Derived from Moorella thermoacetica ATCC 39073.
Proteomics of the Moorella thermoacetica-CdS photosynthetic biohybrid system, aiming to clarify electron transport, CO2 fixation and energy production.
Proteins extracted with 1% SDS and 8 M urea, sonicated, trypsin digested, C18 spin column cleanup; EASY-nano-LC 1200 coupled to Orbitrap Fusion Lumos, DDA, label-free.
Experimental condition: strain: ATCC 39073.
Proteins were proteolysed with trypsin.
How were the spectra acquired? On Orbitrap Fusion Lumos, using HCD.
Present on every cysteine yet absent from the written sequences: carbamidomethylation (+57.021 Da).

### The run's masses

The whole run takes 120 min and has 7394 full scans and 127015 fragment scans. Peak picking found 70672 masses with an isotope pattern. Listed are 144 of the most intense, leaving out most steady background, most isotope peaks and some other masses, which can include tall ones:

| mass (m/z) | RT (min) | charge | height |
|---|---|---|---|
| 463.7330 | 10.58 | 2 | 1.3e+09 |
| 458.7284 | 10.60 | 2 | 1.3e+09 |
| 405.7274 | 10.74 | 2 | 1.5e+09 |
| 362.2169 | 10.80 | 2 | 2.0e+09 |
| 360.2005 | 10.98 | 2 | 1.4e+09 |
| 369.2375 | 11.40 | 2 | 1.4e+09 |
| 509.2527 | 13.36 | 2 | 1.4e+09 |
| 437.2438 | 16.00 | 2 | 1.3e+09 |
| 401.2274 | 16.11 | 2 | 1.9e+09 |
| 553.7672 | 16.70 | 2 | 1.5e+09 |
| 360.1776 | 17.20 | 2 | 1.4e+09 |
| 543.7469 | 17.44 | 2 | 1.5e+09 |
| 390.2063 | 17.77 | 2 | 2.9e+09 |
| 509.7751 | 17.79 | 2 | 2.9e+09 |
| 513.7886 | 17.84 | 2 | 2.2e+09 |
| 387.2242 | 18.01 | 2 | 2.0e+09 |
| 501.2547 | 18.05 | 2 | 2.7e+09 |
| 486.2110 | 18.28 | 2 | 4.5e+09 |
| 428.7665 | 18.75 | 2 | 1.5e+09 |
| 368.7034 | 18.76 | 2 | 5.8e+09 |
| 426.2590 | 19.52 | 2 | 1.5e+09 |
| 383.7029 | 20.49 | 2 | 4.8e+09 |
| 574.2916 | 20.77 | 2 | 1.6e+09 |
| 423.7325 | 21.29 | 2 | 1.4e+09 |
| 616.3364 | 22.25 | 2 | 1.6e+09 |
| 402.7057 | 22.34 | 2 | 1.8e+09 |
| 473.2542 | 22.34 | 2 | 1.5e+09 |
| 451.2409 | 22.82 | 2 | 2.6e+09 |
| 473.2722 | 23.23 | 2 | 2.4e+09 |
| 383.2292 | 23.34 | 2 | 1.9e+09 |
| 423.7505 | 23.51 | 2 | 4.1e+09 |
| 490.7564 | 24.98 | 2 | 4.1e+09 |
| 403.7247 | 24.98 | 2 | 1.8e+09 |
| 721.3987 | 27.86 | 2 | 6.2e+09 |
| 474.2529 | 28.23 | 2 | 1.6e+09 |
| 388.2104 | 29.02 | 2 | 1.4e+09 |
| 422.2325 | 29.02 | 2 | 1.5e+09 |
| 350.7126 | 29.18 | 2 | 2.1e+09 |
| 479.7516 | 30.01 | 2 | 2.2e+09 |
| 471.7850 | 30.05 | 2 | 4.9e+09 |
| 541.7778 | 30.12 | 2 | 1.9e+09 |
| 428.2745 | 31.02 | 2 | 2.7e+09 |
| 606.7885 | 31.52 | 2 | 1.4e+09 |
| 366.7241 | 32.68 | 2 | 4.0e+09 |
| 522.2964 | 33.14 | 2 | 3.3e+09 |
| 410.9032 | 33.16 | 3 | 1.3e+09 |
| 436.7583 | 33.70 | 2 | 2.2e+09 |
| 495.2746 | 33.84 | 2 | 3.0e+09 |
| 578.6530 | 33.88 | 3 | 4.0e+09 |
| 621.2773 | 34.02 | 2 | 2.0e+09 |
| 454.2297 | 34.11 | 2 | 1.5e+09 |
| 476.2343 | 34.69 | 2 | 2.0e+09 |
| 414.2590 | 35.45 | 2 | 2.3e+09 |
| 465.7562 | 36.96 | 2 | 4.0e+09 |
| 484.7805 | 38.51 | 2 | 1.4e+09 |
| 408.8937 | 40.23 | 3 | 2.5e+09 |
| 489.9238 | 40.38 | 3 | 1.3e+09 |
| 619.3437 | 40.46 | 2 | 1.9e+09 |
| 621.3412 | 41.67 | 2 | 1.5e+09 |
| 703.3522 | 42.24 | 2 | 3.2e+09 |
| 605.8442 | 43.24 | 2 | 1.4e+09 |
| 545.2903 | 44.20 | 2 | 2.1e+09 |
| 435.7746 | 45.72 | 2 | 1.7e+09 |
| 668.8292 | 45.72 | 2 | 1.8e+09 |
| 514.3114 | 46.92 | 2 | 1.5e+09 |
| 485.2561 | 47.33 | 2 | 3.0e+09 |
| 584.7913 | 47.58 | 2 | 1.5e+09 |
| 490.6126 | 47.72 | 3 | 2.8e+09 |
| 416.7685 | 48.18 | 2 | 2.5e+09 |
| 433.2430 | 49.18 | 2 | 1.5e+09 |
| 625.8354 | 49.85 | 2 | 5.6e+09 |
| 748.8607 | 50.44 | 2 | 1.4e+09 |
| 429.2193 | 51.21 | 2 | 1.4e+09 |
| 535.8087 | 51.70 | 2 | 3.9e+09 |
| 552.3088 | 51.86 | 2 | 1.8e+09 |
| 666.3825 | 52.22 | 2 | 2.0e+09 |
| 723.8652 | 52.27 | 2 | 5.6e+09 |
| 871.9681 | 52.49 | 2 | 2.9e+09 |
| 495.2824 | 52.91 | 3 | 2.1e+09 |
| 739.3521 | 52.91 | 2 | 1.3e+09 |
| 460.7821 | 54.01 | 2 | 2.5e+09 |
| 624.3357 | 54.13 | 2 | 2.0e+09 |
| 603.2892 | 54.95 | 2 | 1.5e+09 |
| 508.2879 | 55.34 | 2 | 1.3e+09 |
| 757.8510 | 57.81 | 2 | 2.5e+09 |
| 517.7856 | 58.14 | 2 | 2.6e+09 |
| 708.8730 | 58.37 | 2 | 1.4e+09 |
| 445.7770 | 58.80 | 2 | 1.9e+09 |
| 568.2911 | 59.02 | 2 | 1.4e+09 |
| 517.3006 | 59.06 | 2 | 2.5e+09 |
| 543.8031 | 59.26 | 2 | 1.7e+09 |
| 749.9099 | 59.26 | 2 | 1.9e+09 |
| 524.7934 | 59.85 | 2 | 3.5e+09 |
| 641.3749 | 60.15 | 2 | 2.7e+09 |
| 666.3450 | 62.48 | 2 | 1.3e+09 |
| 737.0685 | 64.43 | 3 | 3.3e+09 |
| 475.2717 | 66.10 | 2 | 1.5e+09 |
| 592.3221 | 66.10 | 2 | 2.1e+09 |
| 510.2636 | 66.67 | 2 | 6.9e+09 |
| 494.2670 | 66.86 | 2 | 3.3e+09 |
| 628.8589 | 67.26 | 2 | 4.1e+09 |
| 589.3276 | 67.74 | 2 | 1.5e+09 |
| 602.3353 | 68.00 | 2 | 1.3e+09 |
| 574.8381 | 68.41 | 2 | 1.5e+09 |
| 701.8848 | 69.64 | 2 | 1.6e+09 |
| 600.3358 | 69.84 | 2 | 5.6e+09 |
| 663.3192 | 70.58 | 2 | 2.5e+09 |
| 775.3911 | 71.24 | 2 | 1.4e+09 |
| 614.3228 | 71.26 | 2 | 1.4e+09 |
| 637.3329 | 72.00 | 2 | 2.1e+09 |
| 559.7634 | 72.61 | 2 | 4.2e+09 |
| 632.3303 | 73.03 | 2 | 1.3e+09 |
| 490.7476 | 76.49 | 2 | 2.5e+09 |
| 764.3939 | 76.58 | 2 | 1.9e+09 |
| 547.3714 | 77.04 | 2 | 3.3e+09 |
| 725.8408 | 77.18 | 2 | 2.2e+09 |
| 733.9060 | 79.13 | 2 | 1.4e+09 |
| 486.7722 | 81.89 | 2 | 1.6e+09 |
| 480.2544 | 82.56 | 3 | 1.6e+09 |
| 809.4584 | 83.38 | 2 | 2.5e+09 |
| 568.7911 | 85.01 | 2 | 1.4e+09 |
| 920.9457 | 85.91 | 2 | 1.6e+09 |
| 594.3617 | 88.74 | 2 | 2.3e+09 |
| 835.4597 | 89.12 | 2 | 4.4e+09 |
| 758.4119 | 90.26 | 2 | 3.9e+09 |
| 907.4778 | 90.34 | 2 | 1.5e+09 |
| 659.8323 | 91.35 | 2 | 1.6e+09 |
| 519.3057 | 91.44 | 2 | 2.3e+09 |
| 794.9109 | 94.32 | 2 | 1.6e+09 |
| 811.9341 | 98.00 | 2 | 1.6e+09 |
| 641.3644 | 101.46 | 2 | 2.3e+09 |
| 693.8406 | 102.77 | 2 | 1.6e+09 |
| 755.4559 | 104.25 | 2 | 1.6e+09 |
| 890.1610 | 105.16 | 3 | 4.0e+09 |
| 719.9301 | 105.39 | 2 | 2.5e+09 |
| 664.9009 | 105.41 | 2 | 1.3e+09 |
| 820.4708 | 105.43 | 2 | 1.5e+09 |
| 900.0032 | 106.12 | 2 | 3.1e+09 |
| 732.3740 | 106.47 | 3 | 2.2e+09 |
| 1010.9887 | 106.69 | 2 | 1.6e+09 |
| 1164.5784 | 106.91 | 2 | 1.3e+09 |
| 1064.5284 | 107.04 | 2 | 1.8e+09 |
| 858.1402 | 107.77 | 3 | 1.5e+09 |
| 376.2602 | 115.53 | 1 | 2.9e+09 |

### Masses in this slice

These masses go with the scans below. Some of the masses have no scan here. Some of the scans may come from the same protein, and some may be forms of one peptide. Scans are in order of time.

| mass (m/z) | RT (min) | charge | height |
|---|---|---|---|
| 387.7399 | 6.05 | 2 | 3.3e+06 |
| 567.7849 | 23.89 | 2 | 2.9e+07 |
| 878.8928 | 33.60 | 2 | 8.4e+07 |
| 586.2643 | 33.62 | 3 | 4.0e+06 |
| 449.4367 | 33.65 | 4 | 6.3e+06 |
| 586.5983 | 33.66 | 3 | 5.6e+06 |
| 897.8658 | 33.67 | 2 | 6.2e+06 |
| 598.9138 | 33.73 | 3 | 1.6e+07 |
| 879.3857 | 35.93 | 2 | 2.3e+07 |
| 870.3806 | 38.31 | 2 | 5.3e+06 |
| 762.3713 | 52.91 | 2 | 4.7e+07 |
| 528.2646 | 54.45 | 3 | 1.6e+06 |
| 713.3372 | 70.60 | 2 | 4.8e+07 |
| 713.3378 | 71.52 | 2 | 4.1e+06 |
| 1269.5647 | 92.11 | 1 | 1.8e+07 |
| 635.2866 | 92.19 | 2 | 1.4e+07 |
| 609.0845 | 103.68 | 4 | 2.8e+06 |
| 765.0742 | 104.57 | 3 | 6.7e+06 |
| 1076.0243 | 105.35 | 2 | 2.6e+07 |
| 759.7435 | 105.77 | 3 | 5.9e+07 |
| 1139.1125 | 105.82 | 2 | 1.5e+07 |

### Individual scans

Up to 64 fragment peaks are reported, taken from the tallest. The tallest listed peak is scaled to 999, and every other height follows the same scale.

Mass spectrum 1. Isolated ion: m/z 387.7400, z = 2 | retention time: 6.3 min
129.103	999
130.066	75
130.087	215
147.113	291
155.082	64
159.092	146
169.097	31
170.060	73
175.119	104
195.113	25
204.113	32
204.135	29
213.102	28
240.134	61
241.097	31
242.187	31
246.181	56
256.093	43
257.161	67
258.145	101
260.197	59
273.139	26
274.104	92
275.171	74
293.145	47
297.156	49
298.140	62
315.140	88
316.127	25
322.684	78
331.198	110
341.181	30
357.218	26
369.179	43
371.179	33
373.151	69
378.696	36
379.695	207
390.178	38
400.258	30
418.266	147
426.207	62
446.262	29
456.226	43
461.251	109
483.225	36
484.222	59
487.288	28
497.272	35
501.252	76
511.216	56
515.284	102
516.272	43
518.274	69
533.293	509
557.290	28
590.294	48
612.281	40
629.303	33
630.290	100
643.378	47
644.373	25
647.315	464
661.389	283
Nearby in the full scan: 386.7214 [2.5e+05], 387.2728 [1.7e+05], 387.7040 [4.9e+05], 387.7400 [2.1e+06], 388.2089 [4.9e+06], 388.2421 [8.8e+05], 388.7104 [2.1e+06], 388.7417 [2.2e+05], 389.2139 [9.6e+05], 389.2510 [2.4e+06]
Best match: IKN[Deamidated]GTIK [98%]
Peaks accounted for: 129.10: y1-H2O; 130.09: y1-NH3; 147.11: y1; 242.19: b2; 256.09: internal-N[Deamidated]GT-H2O; 258.15: b5++; 260.20: y2; 274.10: internal-N[Deamidated]GT; 322.68: y6-NH3++; 331.20: y6++; 357.22: b3; 400.26: y4-H2O; 418.27: y4; 487.29: a5; 497.27: b5-H2O; 515.28: b5; 516.27: y5-NH3; 533.29: y5; 643.38: y6-H2O; 661.39: y6

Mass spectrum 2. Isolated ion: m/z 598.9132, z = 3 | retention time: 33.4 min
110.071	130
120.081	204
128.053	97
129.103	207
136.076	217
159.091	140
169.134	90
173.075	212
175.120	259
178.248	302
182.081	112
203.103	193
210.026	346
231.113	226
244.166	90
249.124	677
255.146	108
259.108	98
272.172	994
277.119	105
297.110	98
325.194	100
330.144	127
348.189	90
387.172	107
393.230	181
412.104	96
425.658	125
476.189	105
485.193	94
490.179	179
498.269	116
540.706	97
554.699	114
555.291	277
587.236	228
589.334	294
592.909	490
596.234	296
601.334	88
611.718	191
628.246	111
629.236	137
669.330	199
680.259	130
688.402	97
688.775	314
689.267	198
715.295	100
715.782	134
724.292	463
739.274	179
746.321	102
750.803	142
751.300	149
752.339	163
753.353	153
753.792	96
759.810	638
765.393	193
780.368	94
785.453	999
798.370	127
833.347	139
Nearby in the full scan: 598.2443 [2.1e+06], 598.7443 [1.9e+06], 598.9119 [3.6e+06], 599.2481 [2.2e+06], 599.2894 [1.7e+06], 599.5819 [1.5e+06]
Best match: EFAAGQPEEENGPEPR plus a calcium ion in place of two protons (+37.947 Da), site not determined [90%]
Peaks accounted for: 120.08: immonium F; 175.12: y1; 249.12: a2; 255.15: y2-NH3; 259.11: b2-H2O; 272.17: y2; 277.12: b2; 330.14: b3-H2O; 498.27: y4; 555.29: y5; 592.91: p-H2O+++; 596.23: y10++; 669.33: y6; 680.26: y12-NH3++; 688.78: y12++; 715.30: y13-H2O++; 715.78: y13-NH3++; 724.29: y13++; 750.80: y14-H2O++; 751.30: y14-NH3++; 759.81: y14++; 780.37: y7-H2O; 798.37: y7; 833.35: y15++

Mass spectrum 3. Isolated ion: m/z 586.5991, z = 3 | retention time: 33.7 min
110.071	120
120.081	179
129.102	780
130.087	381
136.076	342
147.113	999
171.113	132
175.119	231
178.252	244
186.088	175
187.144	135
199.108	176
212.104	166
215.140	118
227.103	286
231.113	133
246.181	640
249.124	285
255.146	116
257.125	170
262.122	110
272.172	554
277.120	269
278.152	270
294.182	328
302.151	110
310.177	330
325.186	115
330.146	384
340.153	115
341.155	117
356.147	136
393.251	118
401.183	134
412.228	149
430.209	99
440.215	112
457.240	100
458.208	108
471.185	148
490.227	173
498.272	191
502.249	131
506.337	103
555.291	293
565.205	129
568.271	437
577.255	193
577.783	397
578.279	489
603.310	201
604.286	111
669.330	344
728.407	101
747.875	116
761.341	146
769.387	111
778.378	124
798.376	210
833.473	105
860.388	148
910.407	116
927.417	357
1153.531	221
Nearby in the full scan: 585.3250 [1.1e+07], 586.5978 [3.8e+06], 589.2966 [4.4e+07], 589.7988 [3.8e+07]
Best match: EFAAGQPEEENGPEPR isolated at M+1 [99%]
Peaks accounted for: 120.08: immonium F; 175.12: y1; 249.12: a2; 255.15: y2-NH3; 257.13: internal-AGQ; 272.17: y2; 277.12: b2; 278.15: y5++; 330.15: b3-H2O; 356.15: internal-PEE; 401.18: b4-H2O; 458.21: b5-H2O; 498.27: y4; 555.29: y5; 577.26: y10++; 669.33: y6; 798.38: y7; 910.41: y8-NH3; 927.42: y8; 1153.53: y10

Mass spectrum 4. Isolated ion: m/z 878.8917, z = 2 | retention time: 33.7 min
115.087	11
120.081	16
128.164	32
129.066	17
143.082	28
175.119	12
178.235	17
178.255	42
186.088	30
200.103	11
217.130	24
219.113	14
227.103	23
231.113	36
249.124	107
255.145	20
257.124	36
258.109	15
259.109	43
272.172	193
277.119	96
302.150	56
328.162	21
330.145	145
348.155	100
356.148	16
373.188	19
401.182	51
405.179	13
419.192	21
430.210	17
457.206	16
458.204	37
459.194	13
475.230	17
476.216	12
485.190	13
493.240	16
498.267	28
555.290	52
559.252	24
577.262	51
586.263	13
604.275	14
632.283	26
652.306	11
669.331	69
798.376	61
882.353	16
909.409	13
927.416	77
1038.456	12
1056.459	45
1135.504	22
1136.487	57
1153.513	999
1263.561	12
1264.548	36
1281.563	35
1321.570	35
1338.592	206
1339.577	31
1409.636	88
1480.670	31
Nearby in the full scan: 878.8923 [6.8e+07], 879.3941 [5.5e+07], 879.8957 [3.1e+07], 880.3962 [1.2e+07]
Against scan 2, the neutral mass is about 37.95 Da lighter. The peaks in common include scan 2's b2, y1, y2, y4, y5, y6 and y7. Shifted by that mass, divided by the ion's charge: that scan's y10++ to 577.26.
Best match: EFAAGQPEEENGPEPR [99%]
Peaks accounted for: 115.09: internal-AA-CO; 120.08: immonium F; 129.07: internal-AG; 143.08: internal-AA; 175.12: y1; 186.09: internal-GQ; 200.10: internal-AAG; 219.11: internal-FA; 227.10: internal-PE; 249.12: a2; 255.15: y2-NH3; 257.12: internal-AGQ; 259.11: b2-H2O; 272.17: y2; 277.12: b2; 328.16: internal-AAGQ; 330.15: b3-H2O; 348.16: b3; 356.15: internal-PEE; 401.18: b4-H2O; 419.19: b4; 458.20: b5-H2O; 476.22: b5; 485.19: internal-PEEE; 498.27: y4; 555.29: y5; 577.26: y10++; 586.26: b6-H2O; 604.28: b6; 632.28: y11-H2O++; 652.31: y6-NH3; 669.33: y6; 798.38: y7; 909.41: y8-H2O; 927.42: y8; 1038.46: y9-H2O; 1056.46: y9; 1135.50: y10-H2O; 1136.49: y10-NH3; 1153.51: y10; 1263.56: y11-H2O; 1264.55: y11-NH3; 1281.56: y11; 1321.57: y12-NH3; 1338.59: y12; 1409.64: y13; 1480.67: y14

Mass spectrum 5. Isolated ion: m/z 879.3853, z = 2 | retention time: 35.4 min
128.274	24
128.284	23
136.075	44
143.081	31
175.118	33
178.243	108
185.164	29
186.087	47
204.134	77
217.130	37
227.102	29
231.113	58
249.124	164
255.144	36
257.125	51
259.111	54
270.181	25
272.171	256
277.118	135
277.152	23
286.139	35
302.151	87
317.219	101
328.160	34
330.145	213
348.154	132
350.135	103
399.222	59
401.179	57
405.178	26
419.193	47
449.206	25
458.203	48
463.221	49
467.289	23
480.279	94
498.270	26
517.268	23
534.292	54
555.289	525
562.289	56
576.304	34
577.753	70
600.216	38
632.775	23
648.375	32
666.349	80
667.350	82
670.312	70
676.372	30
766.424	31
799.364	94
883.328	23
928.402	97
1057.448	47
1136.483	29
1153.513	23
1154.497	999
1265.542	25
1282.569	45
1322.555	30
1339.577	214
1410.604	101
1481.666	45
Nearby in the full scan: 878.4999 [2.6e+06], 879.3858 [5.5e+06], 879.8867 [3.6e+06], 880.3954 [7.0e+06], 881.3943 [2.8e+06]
Relative to scan 4, the neutral mass is about 0.99 Da heavier. The peaks in common include that scan's b2, b3, b4, y1, y2, y4 and y5. Shifted by that mass: that scan's y6 to 670.31, y7 to 799.36, y8 to 928.40, y9 to 1057.45, y10 to 1154.50.
Best match: EFAAGQPEEEN[Deamidated]GPEPR [99%]
Peaks accounted for: 143.08: internal-AA; 175.12: y1; 186.09: internal-GQ; 227.10: internal-PE; 249.12: a2; 255.14: y2-NH3; 257.13: internal-AGQ; 259.11: b2-H2O; 272.17: y2; 277.12: b2; 328.16: internal-AAGQ; 330.15: b3-H2O; 348.15: b3; 401.18: b4-H2O; 419.19: b4; 458.20: b5-H2O; 498.27: y4; 555.29: y5; 577.75: y10++; 600.22: internal-PEEEN[Deamidated]; 632.78: y11-H2O++; 670.31: y6; 799.36: y7; 928.40: y8; 1057.45: y9; 1136.48: y10-H2O; 1154.50: y10; 1265.54: y11-NH3; 1282.57: y11; 1322.56: y12-NH3; 1339.58: y12; 1410.60: y13; 1481.67: y14

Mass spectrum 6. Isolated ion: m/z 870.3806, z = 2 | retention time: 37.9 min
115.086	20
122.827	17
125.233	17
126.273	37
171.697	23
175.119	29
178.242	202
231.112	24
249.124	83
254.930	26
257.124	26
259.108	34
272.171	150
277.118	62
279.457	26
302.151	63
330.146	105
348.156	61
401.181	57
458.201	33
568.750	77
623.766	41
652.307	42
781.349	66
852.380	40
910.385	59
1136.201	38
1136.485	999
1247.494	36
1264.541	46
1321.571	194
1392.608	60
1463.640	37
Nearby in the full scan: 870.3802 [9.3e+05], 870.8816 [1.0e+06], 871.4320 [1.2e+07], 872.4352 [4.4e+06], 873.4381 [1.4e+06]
Against scan 4, the neutral mass is about 17.02 Da lighter. The peaks in common include that scan's b2, b3, y1 and y2. Shifted by that mass, divided by the ion's charge: that scan's y6 to 652.31, y7 to 781.35, y8 to 910.39, y10 to 1136.49, y10++ to 568.75.
Best match: EFAAGQPEEEN[Ammonia-loss]GPEPR [70%]; anything else [30%]
Peaks accounted for: 175.12: y1; 249.12: a2; 257.12: internal-AGQ; 259.11: b2-H2O; 272.17: y2; 277.12: b2; 330.15: b3-H2O; 348.16: b3; 401.18: b4-H2O; 458.20: b5-H2O; 568.75: y10++; 623.77: y11-H2O++; 652.31: y6; 781.35: y7; 910.39: y8; 1136.49: y10; 1264.54: y11; 1321.57: y12; 1392.61: y13; 1463.64: y14

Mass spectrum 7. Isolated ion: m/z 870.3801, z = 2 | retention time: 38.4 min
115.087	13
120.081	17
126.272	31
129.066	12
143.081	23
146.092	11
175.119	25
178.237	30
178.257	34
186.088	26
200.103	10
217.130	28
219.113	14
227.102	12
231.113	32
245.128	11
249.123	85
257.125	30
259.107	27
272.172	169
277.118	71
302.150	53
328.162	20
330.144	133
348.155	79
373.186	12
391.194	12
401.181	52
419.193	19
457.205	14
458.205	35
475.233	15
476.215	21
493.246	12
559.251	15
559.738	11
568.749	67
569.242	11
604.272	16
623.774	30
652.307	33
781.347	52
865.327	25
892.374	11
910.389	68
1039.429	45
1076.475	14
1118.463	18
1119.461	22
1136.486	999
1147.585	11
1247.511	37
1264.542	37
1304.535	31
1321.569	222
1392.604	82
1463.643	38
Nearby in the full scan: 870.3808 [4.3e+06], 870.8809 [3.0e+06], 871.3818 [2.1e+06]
Compared with scan 4, the neutral mass is about 17.02 Da lighter. Recurring here: that scan's b2, b3, b4, b5, b6, y1 and y2. Shifted by that mass: scan 4's y6 to 652.31, y7 to 781.35, y8 to 910.39, y9 to 1039.43, y10 to 1136.49.
Best match: EFAAGQPEEEN[Ammonia-loss]GPEPR [70%]; anything else [30%]
Peaks accounted for: 115.09: internal-AA-CO; 120.08: immonium F; 129.07: internal-AG; 143.08: internal-AA; 175.12: y1; 186.09: internal-GQ; 200.10: internal-AAG; 219.11: internal-FA; 227.10: internal-PE; 249.12: a2; 257.13: internal-AGQ; 259.11: b2-H2O; 272.17: y2; 277.12: b2; 328.16: internal-AAGQ; 330.14: b3-H2O; 348.16: b3; 401.18: b4-H2O; 419.19: b4; 458.21: b5-H2O; 476.22: b5; 559.74: y10-H2O++; 568.75: y10++; 604.27: b6; 623.77: y11-H2O++; 652.31: y6; 781.35: y7; 892.37: y8-H2O; 910.39: y8; 1039.43: y9; 1119.46: y10-NH3; 1136.49: y10; 1247.51: y11-NH3; 1264.54: y11; 1304.54: y12-NH3; 1321.57: y12; 1392.60: y13; 1463.64: y14

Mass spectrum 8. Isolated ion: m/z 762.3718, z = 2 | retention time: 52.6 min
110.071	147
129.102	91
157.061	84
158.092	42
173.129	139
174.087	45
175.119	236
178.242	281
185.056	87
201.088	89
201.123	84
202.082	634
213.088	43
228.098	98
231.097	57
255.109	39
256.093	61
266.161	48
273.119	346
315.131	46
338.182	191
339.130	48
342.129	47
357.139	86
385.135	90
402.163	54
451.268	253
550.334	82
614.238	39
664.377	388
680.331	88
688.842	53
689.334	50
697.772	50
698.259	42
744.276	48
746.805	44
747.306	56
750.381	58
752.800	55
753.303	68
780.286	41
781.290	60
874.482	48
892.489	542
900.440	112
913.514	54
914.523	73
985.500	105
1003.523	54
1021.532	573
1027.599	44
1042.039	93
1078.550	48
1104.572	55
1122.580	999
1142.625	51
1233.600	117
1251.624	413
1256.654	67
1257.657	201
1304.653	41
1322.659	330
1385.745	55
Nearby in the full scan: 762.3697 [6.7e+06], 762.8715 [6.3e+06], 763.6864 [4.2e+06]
Best match: SNAETEEVNVLYR [99%]
Peaks accounted for: 158.09: y1-NH3; 174.09: a2; 175.12: y1; 185.06: b2-NH3; 201.09: internal-AE; 202.08: b2; 213.09: internal-ET-H2O; 231.10: internal-ET; 255.11: b3-H2O; 256.09: b3-NH3; 273.12: b3; 315.13: internal-NAE; 338.18: y2; 385.14: b4-NH3; 402.16: b4; 451.27: y3; 550.33: y4; 614.24: b6-H2O; 664.38: y5; 874.48: y7-H2O; 892.49: y7; 1003.52: y8-H2O; 1021.53: y8; 1104.57: y9-H2O; 1122.58: y9; 1251.62: y10; 1304.65: y11-H2O; 1322.66: y11

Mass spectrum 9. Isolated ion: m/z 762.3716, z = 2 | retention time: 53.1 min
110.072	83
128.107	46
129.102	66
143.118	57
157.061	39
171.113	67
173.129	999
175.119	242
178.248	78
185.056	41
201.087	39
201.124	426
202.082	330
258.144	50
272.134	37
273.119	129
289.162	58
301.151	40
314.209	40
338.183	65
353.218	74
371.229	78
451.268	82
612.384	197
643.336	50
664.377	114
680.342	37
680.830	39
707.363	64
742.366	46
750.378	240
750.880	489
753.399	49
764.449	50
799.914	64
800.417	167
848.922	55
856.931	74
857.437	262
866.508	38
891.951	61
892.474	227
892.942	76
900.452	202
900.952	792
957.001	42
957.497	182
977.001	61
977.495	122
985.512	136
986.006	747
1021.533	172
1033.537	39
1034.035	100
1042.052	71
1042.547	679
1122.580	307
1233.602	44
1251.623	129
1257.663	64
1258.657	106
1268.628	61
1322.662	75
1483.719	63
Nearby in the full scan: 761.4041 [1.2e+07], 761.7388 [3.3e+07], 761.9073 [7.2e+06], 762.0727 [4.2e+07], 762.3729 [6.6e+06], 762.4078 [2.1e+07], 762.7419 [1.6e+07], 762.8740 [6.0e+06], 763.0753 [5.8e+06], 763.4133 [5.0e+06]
The same precursor as scan 8 and at about the same time. Shared peaks include scan 8's y1, y2, y3, y5, y8, y9, y10 and y11.
Best match: SNAETEEVNVLYR [99%]
Peaks accounted for: 175.12: y1; 185.06: b2-NH3; 202.08: b2; 273.12: b3; 338.18: y2; 451.27: y3; 664.38: y5; 1021.53: y8; 1122.58: y9; 1233.60: y10-H2O; 1251.62: y10; 1322.66: y11

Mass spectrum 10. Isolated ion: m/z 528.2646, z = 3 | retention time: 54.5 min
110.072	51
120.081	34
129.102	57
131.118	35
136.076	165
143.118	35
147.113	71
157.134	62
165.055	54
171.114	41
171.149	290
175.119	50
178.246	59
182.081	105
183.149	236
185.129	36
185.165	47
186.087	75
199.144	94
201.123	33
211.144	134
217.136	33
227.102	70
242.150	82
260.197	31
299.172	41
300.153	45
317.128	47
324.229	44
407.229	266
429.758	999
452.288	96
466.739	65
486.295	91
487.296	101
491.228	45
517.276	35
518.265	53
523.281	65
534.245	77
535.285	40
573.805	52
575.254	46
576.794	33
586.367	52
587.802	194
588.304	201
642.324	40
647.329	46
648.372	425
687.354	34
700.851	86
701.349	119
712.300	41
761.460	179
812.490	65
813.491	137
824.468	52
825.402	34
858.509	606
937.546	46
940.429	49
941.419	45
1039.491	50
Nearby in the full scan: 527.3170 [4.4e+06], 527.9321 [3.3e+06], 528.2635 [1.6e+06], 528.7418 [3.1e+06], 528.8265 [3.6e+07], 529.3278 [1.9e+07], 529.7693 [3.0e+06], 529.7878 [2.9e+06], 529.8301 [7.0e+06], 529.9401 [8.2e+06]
Best match: RRDGNYGLIEPEY isolated at M+1 [65%]; anything else [35%]
Peaks accounted for: 136.08: immonium Y; 182.08: y1; 300.15: b5++; 466.74: b8++; 523.28: b9++; 587.80: b10++; 588.30: b10++ M+1; 700.85: b12++; 701.35: b12++ M+1

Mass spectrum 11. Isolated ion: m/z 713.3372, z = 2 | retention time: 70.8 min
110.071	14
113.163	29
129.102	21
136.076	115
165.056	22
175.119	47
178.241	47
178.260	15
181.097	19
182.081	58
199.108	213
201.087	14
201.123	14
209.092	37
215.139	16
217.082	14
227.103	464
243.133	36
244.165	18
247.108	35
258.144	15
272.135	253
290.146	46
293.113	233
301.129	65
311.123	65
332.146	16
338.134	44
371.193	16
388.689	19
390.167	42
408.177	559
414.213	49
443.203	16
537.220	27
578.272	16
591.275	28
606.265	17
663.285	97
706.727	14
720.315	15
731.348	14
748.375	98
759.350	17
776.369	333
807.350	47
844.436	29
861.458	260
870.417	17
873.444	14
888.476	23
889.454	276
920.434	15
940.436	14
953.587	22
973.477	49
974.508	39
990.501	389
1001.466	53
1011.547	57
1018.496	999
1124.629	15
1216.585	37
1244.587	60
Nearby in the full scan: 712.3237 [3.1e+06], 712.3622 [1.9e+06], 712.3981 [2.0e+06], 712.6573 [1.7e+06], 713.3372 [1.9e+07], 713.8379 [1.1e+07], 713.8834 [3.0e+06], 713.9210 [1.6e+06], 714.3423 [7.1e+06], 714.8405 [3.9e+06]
Best match: RDGNYGLIEPEY [99%]
Peaks accounted for: 136.08: immonium Y; 182.08: y1; 199.11: internal-EP-CO; 209.09: internal-EP-H2O; 215.14: internal-IE-CO; 227.10: internal-EP; 243.13: internal-IE; 272.14: b2; 293.11: y2-H2O; 311.12: y2; 332.15: b6++; 388.69: b7++; 390.17: y3-H2O; 408.18: y3; 443.20: b4; 537.22: y4; 578.27: a5; 606.27: b5; 663.29: b6; 748.38: a7; 759.35: b7-NH3; 776.37: b7; 861.46: a8; 889.45: b8; 990.50: a9; 1001.47: b9-NH3; 1018.50: b9; 1244.59: b11

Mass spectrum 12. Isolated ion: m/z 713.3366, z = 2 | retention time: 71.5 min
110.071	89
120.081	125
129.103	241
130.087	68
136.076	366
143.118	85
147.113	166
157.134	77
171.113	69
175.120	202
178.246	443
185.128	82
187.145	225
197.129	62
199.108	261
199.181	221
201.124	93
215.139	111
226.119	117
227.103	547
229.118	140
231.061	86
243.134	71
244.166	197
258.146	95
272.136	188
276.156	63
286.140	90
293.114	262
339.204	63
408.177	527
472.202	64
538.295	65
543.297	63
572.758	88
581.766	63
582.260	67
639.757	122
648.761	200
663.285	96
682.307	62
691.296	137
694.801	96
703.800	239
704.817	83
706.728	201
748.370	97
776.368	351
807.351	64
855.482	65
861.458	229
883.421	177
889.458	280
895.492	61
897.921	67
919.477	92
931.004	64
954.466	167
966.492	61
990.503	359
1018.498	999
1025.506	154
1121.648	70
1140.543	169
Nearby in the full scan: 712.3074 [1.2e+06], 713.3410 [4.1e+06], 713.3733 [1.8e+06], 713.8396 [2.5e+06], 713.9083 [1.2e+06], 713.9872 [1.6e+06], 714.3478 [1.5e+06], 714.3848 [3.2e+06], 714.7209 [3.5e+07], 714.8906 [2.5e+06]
The same precursor as scan 11. The peaks in common include that scan's b2, b6, b7, b8, b9 and y3.
Best match: RDGNYGLIEPEY [90%]
Peaks accounted for: 136.08: immonium Y; 272.14: b2; 293.11: y2-H2O; 408.18: y3; 663.29: b6; 704.82: p-NH3++; 748.37: a7; 776.37: b7; 861.46: a8; 889.46: b8; 990.50: a9; 1018.50: b9

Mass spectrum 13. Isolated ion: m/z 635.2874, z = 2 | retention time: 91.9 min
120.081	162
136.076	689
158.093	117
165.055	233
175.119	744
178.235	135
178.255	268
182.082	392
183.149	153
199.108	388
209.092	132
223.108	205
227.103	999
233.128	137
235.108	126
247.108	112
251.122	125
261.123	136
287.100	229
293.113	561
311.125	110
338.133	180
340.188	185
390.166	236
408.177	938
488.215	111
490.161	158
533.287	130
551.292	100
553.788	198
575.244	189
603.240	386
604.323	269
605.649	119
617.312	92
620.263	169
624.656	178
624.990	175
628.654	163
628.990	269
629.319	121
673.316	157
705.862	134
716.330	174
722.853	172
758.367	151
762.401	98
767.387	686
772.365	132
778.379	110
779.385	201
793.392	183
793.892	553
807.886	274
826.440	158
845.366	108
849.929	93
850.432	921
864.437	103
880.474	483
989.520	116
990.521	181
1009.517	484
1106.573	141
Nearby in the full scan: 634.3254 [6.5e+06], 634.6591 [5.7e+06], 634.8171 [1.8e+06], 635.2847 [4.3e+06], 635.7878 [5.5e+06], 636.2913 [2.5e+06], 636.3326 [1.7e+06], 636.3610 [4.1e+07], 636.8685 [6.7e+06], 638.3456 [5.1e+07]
Compared with scan 11, this peptide measures about 156.10 Da lighter. Shared peaks include scan 11's y1, y2 and y3. Shifted by that mass: that scan's b4 to 287.10 (b3 here), b7 to 620.26 (b6 here).
Best match: DGNYGLIEPEY [99%]
Peaks accounted for: 136.08: immonium Y; 182.08: y1; 287.10: b3; 293.11: y2-H2O; 311.13: y2; 340.19: internal-IEP; 390.17: y3-H2O; 408.18: y3; 490.16: b5-NH3; 603.24: b6-NH3; 620.26: b6; 716.33: b7-NH3; 845.37: b8-NH3

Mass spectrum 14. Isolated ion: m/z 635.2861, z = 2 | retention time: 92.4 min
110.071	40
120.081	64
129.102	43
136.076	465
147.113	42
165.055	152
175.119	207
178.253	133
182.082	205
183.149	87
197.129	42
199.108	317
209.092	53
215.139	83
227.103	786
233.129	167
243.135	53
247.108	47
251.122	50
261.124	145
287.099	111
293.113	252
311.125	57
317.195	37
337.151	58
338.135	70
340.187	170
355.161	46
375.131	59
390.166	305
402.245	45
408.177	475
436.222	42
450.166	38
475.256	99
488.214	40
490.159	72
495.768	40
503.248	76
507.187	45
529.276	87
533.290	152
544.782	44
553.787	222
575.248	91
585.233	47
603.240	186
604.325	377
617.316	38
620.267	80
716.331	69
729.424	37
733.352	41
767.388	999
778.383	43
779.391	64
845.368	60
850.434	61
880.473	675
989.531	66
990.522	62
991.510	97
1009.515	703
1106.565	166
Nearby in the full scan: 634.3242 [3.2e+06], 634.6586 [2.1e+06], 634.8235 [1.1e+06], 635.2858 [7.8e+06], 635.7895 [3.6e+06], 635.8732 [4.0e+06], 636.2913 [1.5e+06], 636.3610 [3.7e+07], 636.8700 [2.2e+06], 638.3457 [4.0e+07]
The same precursor as scan 13. Shared peaks include scan 13's b3, b6, y1, y2 and y3.
Best match: DGNYGLIEPEY [99%]
Peaks accounted for: 136.08: immonium Y; 182.08: y1; 287.10: b3; 293.11: y2-H2O; 311.13: y2; 340.19: internal-IEP; 390.17: y3-H2O; 408.18: y3; 450.17: b4; 490.16: b5-NH3; 507.19: b5; 603.24: b6-NH3; 620.27: b6; 716.33: b7-NH3; 733.35: b7; 845.37: b8-NH3

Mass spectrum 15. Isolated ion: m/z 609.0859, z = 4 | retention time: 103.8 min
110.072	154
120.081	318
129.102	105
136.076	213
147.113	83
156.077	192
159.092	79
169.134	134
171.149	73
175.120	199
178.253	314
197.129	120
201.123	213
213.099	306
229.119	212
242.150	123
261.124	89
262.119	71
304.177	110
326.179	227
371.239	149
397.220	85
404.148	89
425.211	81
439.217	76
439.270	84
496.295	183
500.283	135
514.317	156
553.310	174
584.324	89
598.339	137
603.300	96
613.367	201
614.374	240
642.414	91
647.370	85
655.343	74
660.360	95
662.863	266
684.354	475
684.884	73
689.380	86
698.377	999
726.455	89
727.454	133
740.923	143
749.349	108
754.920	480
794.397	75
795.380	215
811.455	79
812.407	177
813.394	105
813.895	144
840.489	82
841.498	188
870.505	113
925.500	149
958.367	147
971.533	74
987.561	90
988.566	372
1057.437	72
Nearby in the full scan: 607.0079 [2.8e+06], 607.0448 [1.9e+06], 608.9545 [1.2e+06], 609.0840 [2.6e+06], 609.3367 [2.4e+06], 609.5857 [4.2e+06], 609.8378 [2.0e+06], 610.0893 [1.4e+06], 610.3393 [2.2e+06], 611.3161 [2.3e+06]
Best match: RFPIKPMPVEEAILQMNLLGH [99%]
Peaks accounted for: 110.07: immonium H; 120.08: immonium F; 156.08: y1; 169.13: internal-PV-CO; 197.13: internal-PV; 201.12: internal-VE-CO; 213.10: y2; 229.12: internal-VE; 242.15: internal-LQ; 304.18: b2; 326.18: y3; 439.27: y4; 496.30: b4-H2O; 514.32: b4; 553.31: y5; 598.34: b10++; 642.41: b5; 662.86: b11++; 684.35: y6; 689.38: b12-H2O++; 698.38: b12++; 754.92: b13++; 795.38: y7-NH3; 811.46: b14++; 812.41: y7; 870.51: b7; 925.50: y8

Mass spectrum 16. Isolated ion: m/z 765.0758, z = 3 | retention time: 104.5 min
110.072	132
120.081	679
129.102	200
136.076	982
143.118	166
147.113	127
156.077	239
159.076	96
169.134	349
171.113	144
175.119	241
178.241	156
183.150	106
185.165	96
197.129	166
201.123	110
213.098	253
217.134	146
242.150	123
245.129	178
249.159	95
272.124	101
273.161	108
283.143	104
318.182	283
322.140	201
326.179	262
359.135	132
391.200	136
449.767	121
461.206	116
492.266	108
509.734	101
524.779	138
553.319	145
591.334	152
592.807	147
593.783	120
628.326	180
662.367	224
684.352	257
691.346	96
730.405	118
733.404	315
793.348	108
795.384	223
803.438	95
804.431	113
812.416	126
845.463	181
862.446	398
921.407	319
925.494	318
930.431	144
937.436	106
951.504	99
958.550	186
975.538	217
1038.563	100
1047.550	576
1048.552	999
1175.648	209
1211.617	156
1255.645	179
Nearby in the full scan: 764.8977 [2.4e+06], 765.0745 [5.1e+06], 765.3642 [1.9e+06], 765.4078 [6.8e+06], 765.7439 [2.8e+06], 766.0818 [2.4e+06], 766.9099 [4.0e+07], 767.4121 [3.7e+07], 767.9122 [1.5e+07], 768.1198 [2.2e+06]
Compared with scan 15, this peptide measures about 140.11 Da lighter. Recurring here: scan 15's y1, y2, y3, y5, y6, y7 and y8. Moved by the same mass, divided by the ion's charge: that scan's b7 to 730.41 (b6 here), b11++ to 592.81 (b10++ here), b12++ to 628.33 (b11++ here).
Best match: FPIKPM[Oxidation]PVEEAILQMNLLGH [99%]
Peaks accounted for: 110.07: immonium H; 120.08: immonium F; 156.08: y1; 213.10: y2; 217.13: a2; 245.13: b2; 326.18: y3; 553.32: y5; 592.81: b10++; 628.33: b11++; 684.35: y6; 730.41: b6; 795.38: y7-NH3; 812.42: y7; 862.45: b15-NH3++; 925.49: y8; 1255.65: b11

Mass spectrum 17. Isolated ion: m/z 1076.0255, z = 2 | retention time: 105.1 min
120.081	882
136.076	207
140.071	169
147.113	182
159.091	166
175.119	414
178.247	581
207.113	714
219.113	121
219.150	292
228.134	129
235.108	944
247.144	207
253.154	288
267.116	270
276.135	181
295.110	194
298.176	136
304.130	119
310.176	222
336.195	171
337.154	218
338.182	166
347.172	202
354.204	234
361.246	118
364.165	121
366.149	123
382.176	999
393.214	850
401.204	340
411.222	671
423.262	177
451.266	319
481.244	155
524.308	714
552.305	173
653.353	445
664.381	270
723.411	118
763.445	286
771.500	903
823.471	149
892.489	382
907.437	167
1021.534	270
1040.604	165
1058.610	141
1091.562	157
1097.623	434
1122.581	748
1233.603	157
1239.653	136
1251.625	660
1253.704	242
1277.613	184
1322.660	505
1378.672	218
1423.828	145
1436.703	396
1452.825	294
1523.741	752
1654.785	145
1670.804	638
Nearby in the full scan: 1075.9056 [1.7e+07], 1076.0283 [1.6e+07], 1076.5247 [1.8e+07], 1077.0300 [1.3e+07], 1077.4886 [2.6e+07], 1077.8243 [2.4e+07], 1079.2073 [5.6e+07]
Relative to scan 8, the neutral mass is about 627.31 Da heavier. Recurring here: that scan's y2, y3, y5, y7, y8, y9, y10 and y11.
Best match: SFFVFSNAETEEVNVLYR [99%]
Peaks accounted for: 120.08: immonium F; 136.08: immonium Y; 175.12: y1; 207.11: a2; 219.15: internal-FV-CO; 235.11: b2; 247.14: internal-FV; 338.18: y2; 364.17: b3-H2O; 382.18: b3; 451.27: y3; 481.24: b4; 664.38: y5; 763.45: y6; 892.49: y7; 1021.53: y8; 1122.58: y9; 1233.60: y10-H2O; 1251.63: y10; 1322.66: y11; 1436.70: y12; 1523.74: y13; 1670.80: y14

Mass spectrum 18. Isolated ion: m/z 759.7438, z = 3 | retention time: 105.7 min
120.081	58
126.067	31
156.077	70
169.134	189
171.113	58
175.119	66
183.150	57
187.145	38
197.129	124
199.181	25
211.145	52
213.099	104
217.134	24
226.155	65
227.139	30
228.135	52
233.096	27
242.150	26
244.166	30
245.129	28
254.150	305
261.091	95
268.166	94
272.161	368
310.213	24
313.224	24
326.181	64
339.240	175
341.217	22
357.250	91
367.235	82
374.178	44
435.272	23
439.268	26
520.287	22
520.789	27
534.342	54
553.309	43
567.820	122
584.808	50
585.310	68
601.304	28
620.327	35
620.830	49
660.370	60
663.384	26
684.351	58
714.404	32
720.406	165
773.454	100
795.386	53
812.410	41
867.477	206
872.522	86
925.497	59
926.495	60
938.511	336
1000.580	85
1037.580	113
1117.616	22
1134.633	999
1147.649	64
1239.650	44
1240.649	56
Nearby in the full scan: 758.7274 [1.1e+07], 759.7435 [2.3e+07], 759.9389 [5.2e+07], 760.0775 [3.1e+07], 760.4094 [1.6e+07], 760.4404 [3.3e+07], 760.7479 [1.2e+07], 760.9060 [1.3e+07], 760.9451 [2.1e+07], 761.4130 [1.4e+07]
Against scan 16, the neutral mass is about 16.00 Da lighter. Shared peaks include that scan's b2, y1, y2, y3, y5, y6, y7 and y8. Moved by the same mass, divided by the ion's charge: scan 16's b6 to 714.40, b10++ to 584.81, b11 to 1239.65, b11++ to 620.33.
Best match: FPIKPMPVEEAILQMNLLGH [90%]
Peaks accounted for: 120.08: immonium F; 156.08: y1; 213.10: y2; 217.13: a2; 245.13: b2; 326.18: y3; 439.27: y4; 520.29: b9++; 520.79: b9++ M+1; 553.31: y5; 584.81: b10++; 585.31: b10++ M+1; 620.33: b11++; 620.83: b11++ M+1; 684.35: y6; 714.40: b6; 795.39: y7-NH3; 812.41: y7; 925.50: y8; 926.50: y8 M+1; 1239.65: b11; 1240.65: b11 M+1

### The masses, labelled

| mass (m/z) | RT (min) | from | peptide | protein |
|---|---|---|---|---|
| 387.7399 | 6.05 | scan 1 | IKN[Deamidated]GTIK | hpf |
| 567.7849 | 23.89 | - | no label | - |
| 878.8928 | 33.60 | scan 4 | EFAAGQPEEENGPEPR | hpf |
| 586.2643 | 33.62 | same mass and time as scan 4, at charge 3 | EFAAGQPEEENGPEPR | hpf |
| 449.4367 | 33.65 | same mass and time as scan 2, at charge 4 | EFAAGQPEEENGPEPR with a calcium ion in place of two protons (+37.947 Da); the site is not settled | hpf |
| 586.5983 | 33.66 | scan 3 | EFAAGQPEEENGPEPR isolated at M+1 | hpf |
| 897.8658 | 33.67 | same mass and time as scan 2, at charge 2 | EFAAGQPEEENGPEPR + a calcium ion in place of two protons (+37.947 Da) (site open) | hpf |
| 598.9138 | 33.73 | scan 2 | EFAAGQPEEENGPEPR, carrying a calcium ion in place of two protons (+37.947 Da) at an undetermined site | hpf |
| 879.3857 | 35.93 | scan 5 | EFAAGQPEEEN[Deamidated]GPEPR | hpf |
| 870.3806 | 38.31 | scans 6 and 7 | EFAAGQPEEEN[Ammonia-loss]GPEPR (uncertain) | hpf, if the peptide is right |
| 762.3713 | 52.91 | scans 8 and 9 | SNAETEEVNVLYR | hpf |
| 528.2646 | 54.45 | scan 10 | RRDGNYGLIEPEY isolated at M+1 (uncertain) | hpf, if the peptide is right |
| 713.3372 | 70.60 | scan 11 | RDGNYGLIEPEY | hpf |
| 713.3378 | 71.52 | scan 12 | RDGNYGLIEPEY | hpf |
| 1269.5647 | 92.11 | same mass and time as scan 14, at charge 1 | DGNYGLIEPEY | hpf |
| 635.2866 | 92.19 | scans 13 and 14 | DGNYGLIEPEY | hpf |
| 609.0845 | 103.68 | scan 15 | RFPIKPMPVEEAILQMNLLGH | hpf |
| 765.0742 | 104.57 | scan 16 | FPIKPM[Oxidation]PVEEAILQMNLLGH | hpf |
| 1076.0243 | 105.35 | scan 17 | SFFVFSNAETEEVNVLYR | hpf |
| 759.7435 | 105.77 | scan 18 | FPIKPMPVEEAILQMNLLGH | hpf |
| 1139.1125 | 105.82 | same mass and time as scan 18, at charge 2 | FPIKPMPVEEAILQMNLLGH | hpf |

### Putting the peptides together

- Scans 1, 2, 3, 4, 5, 8, 9, 11, 12, 13, 14, 15, 16, 17 and 18: 8 peptides of Ribosome hibernation promoting factor (hpf, Q2RLX7). These scans cover residues 111-133, 139-177 and 179-190 of its 190 residues. Scans 6, 7 and 10 may belong here too.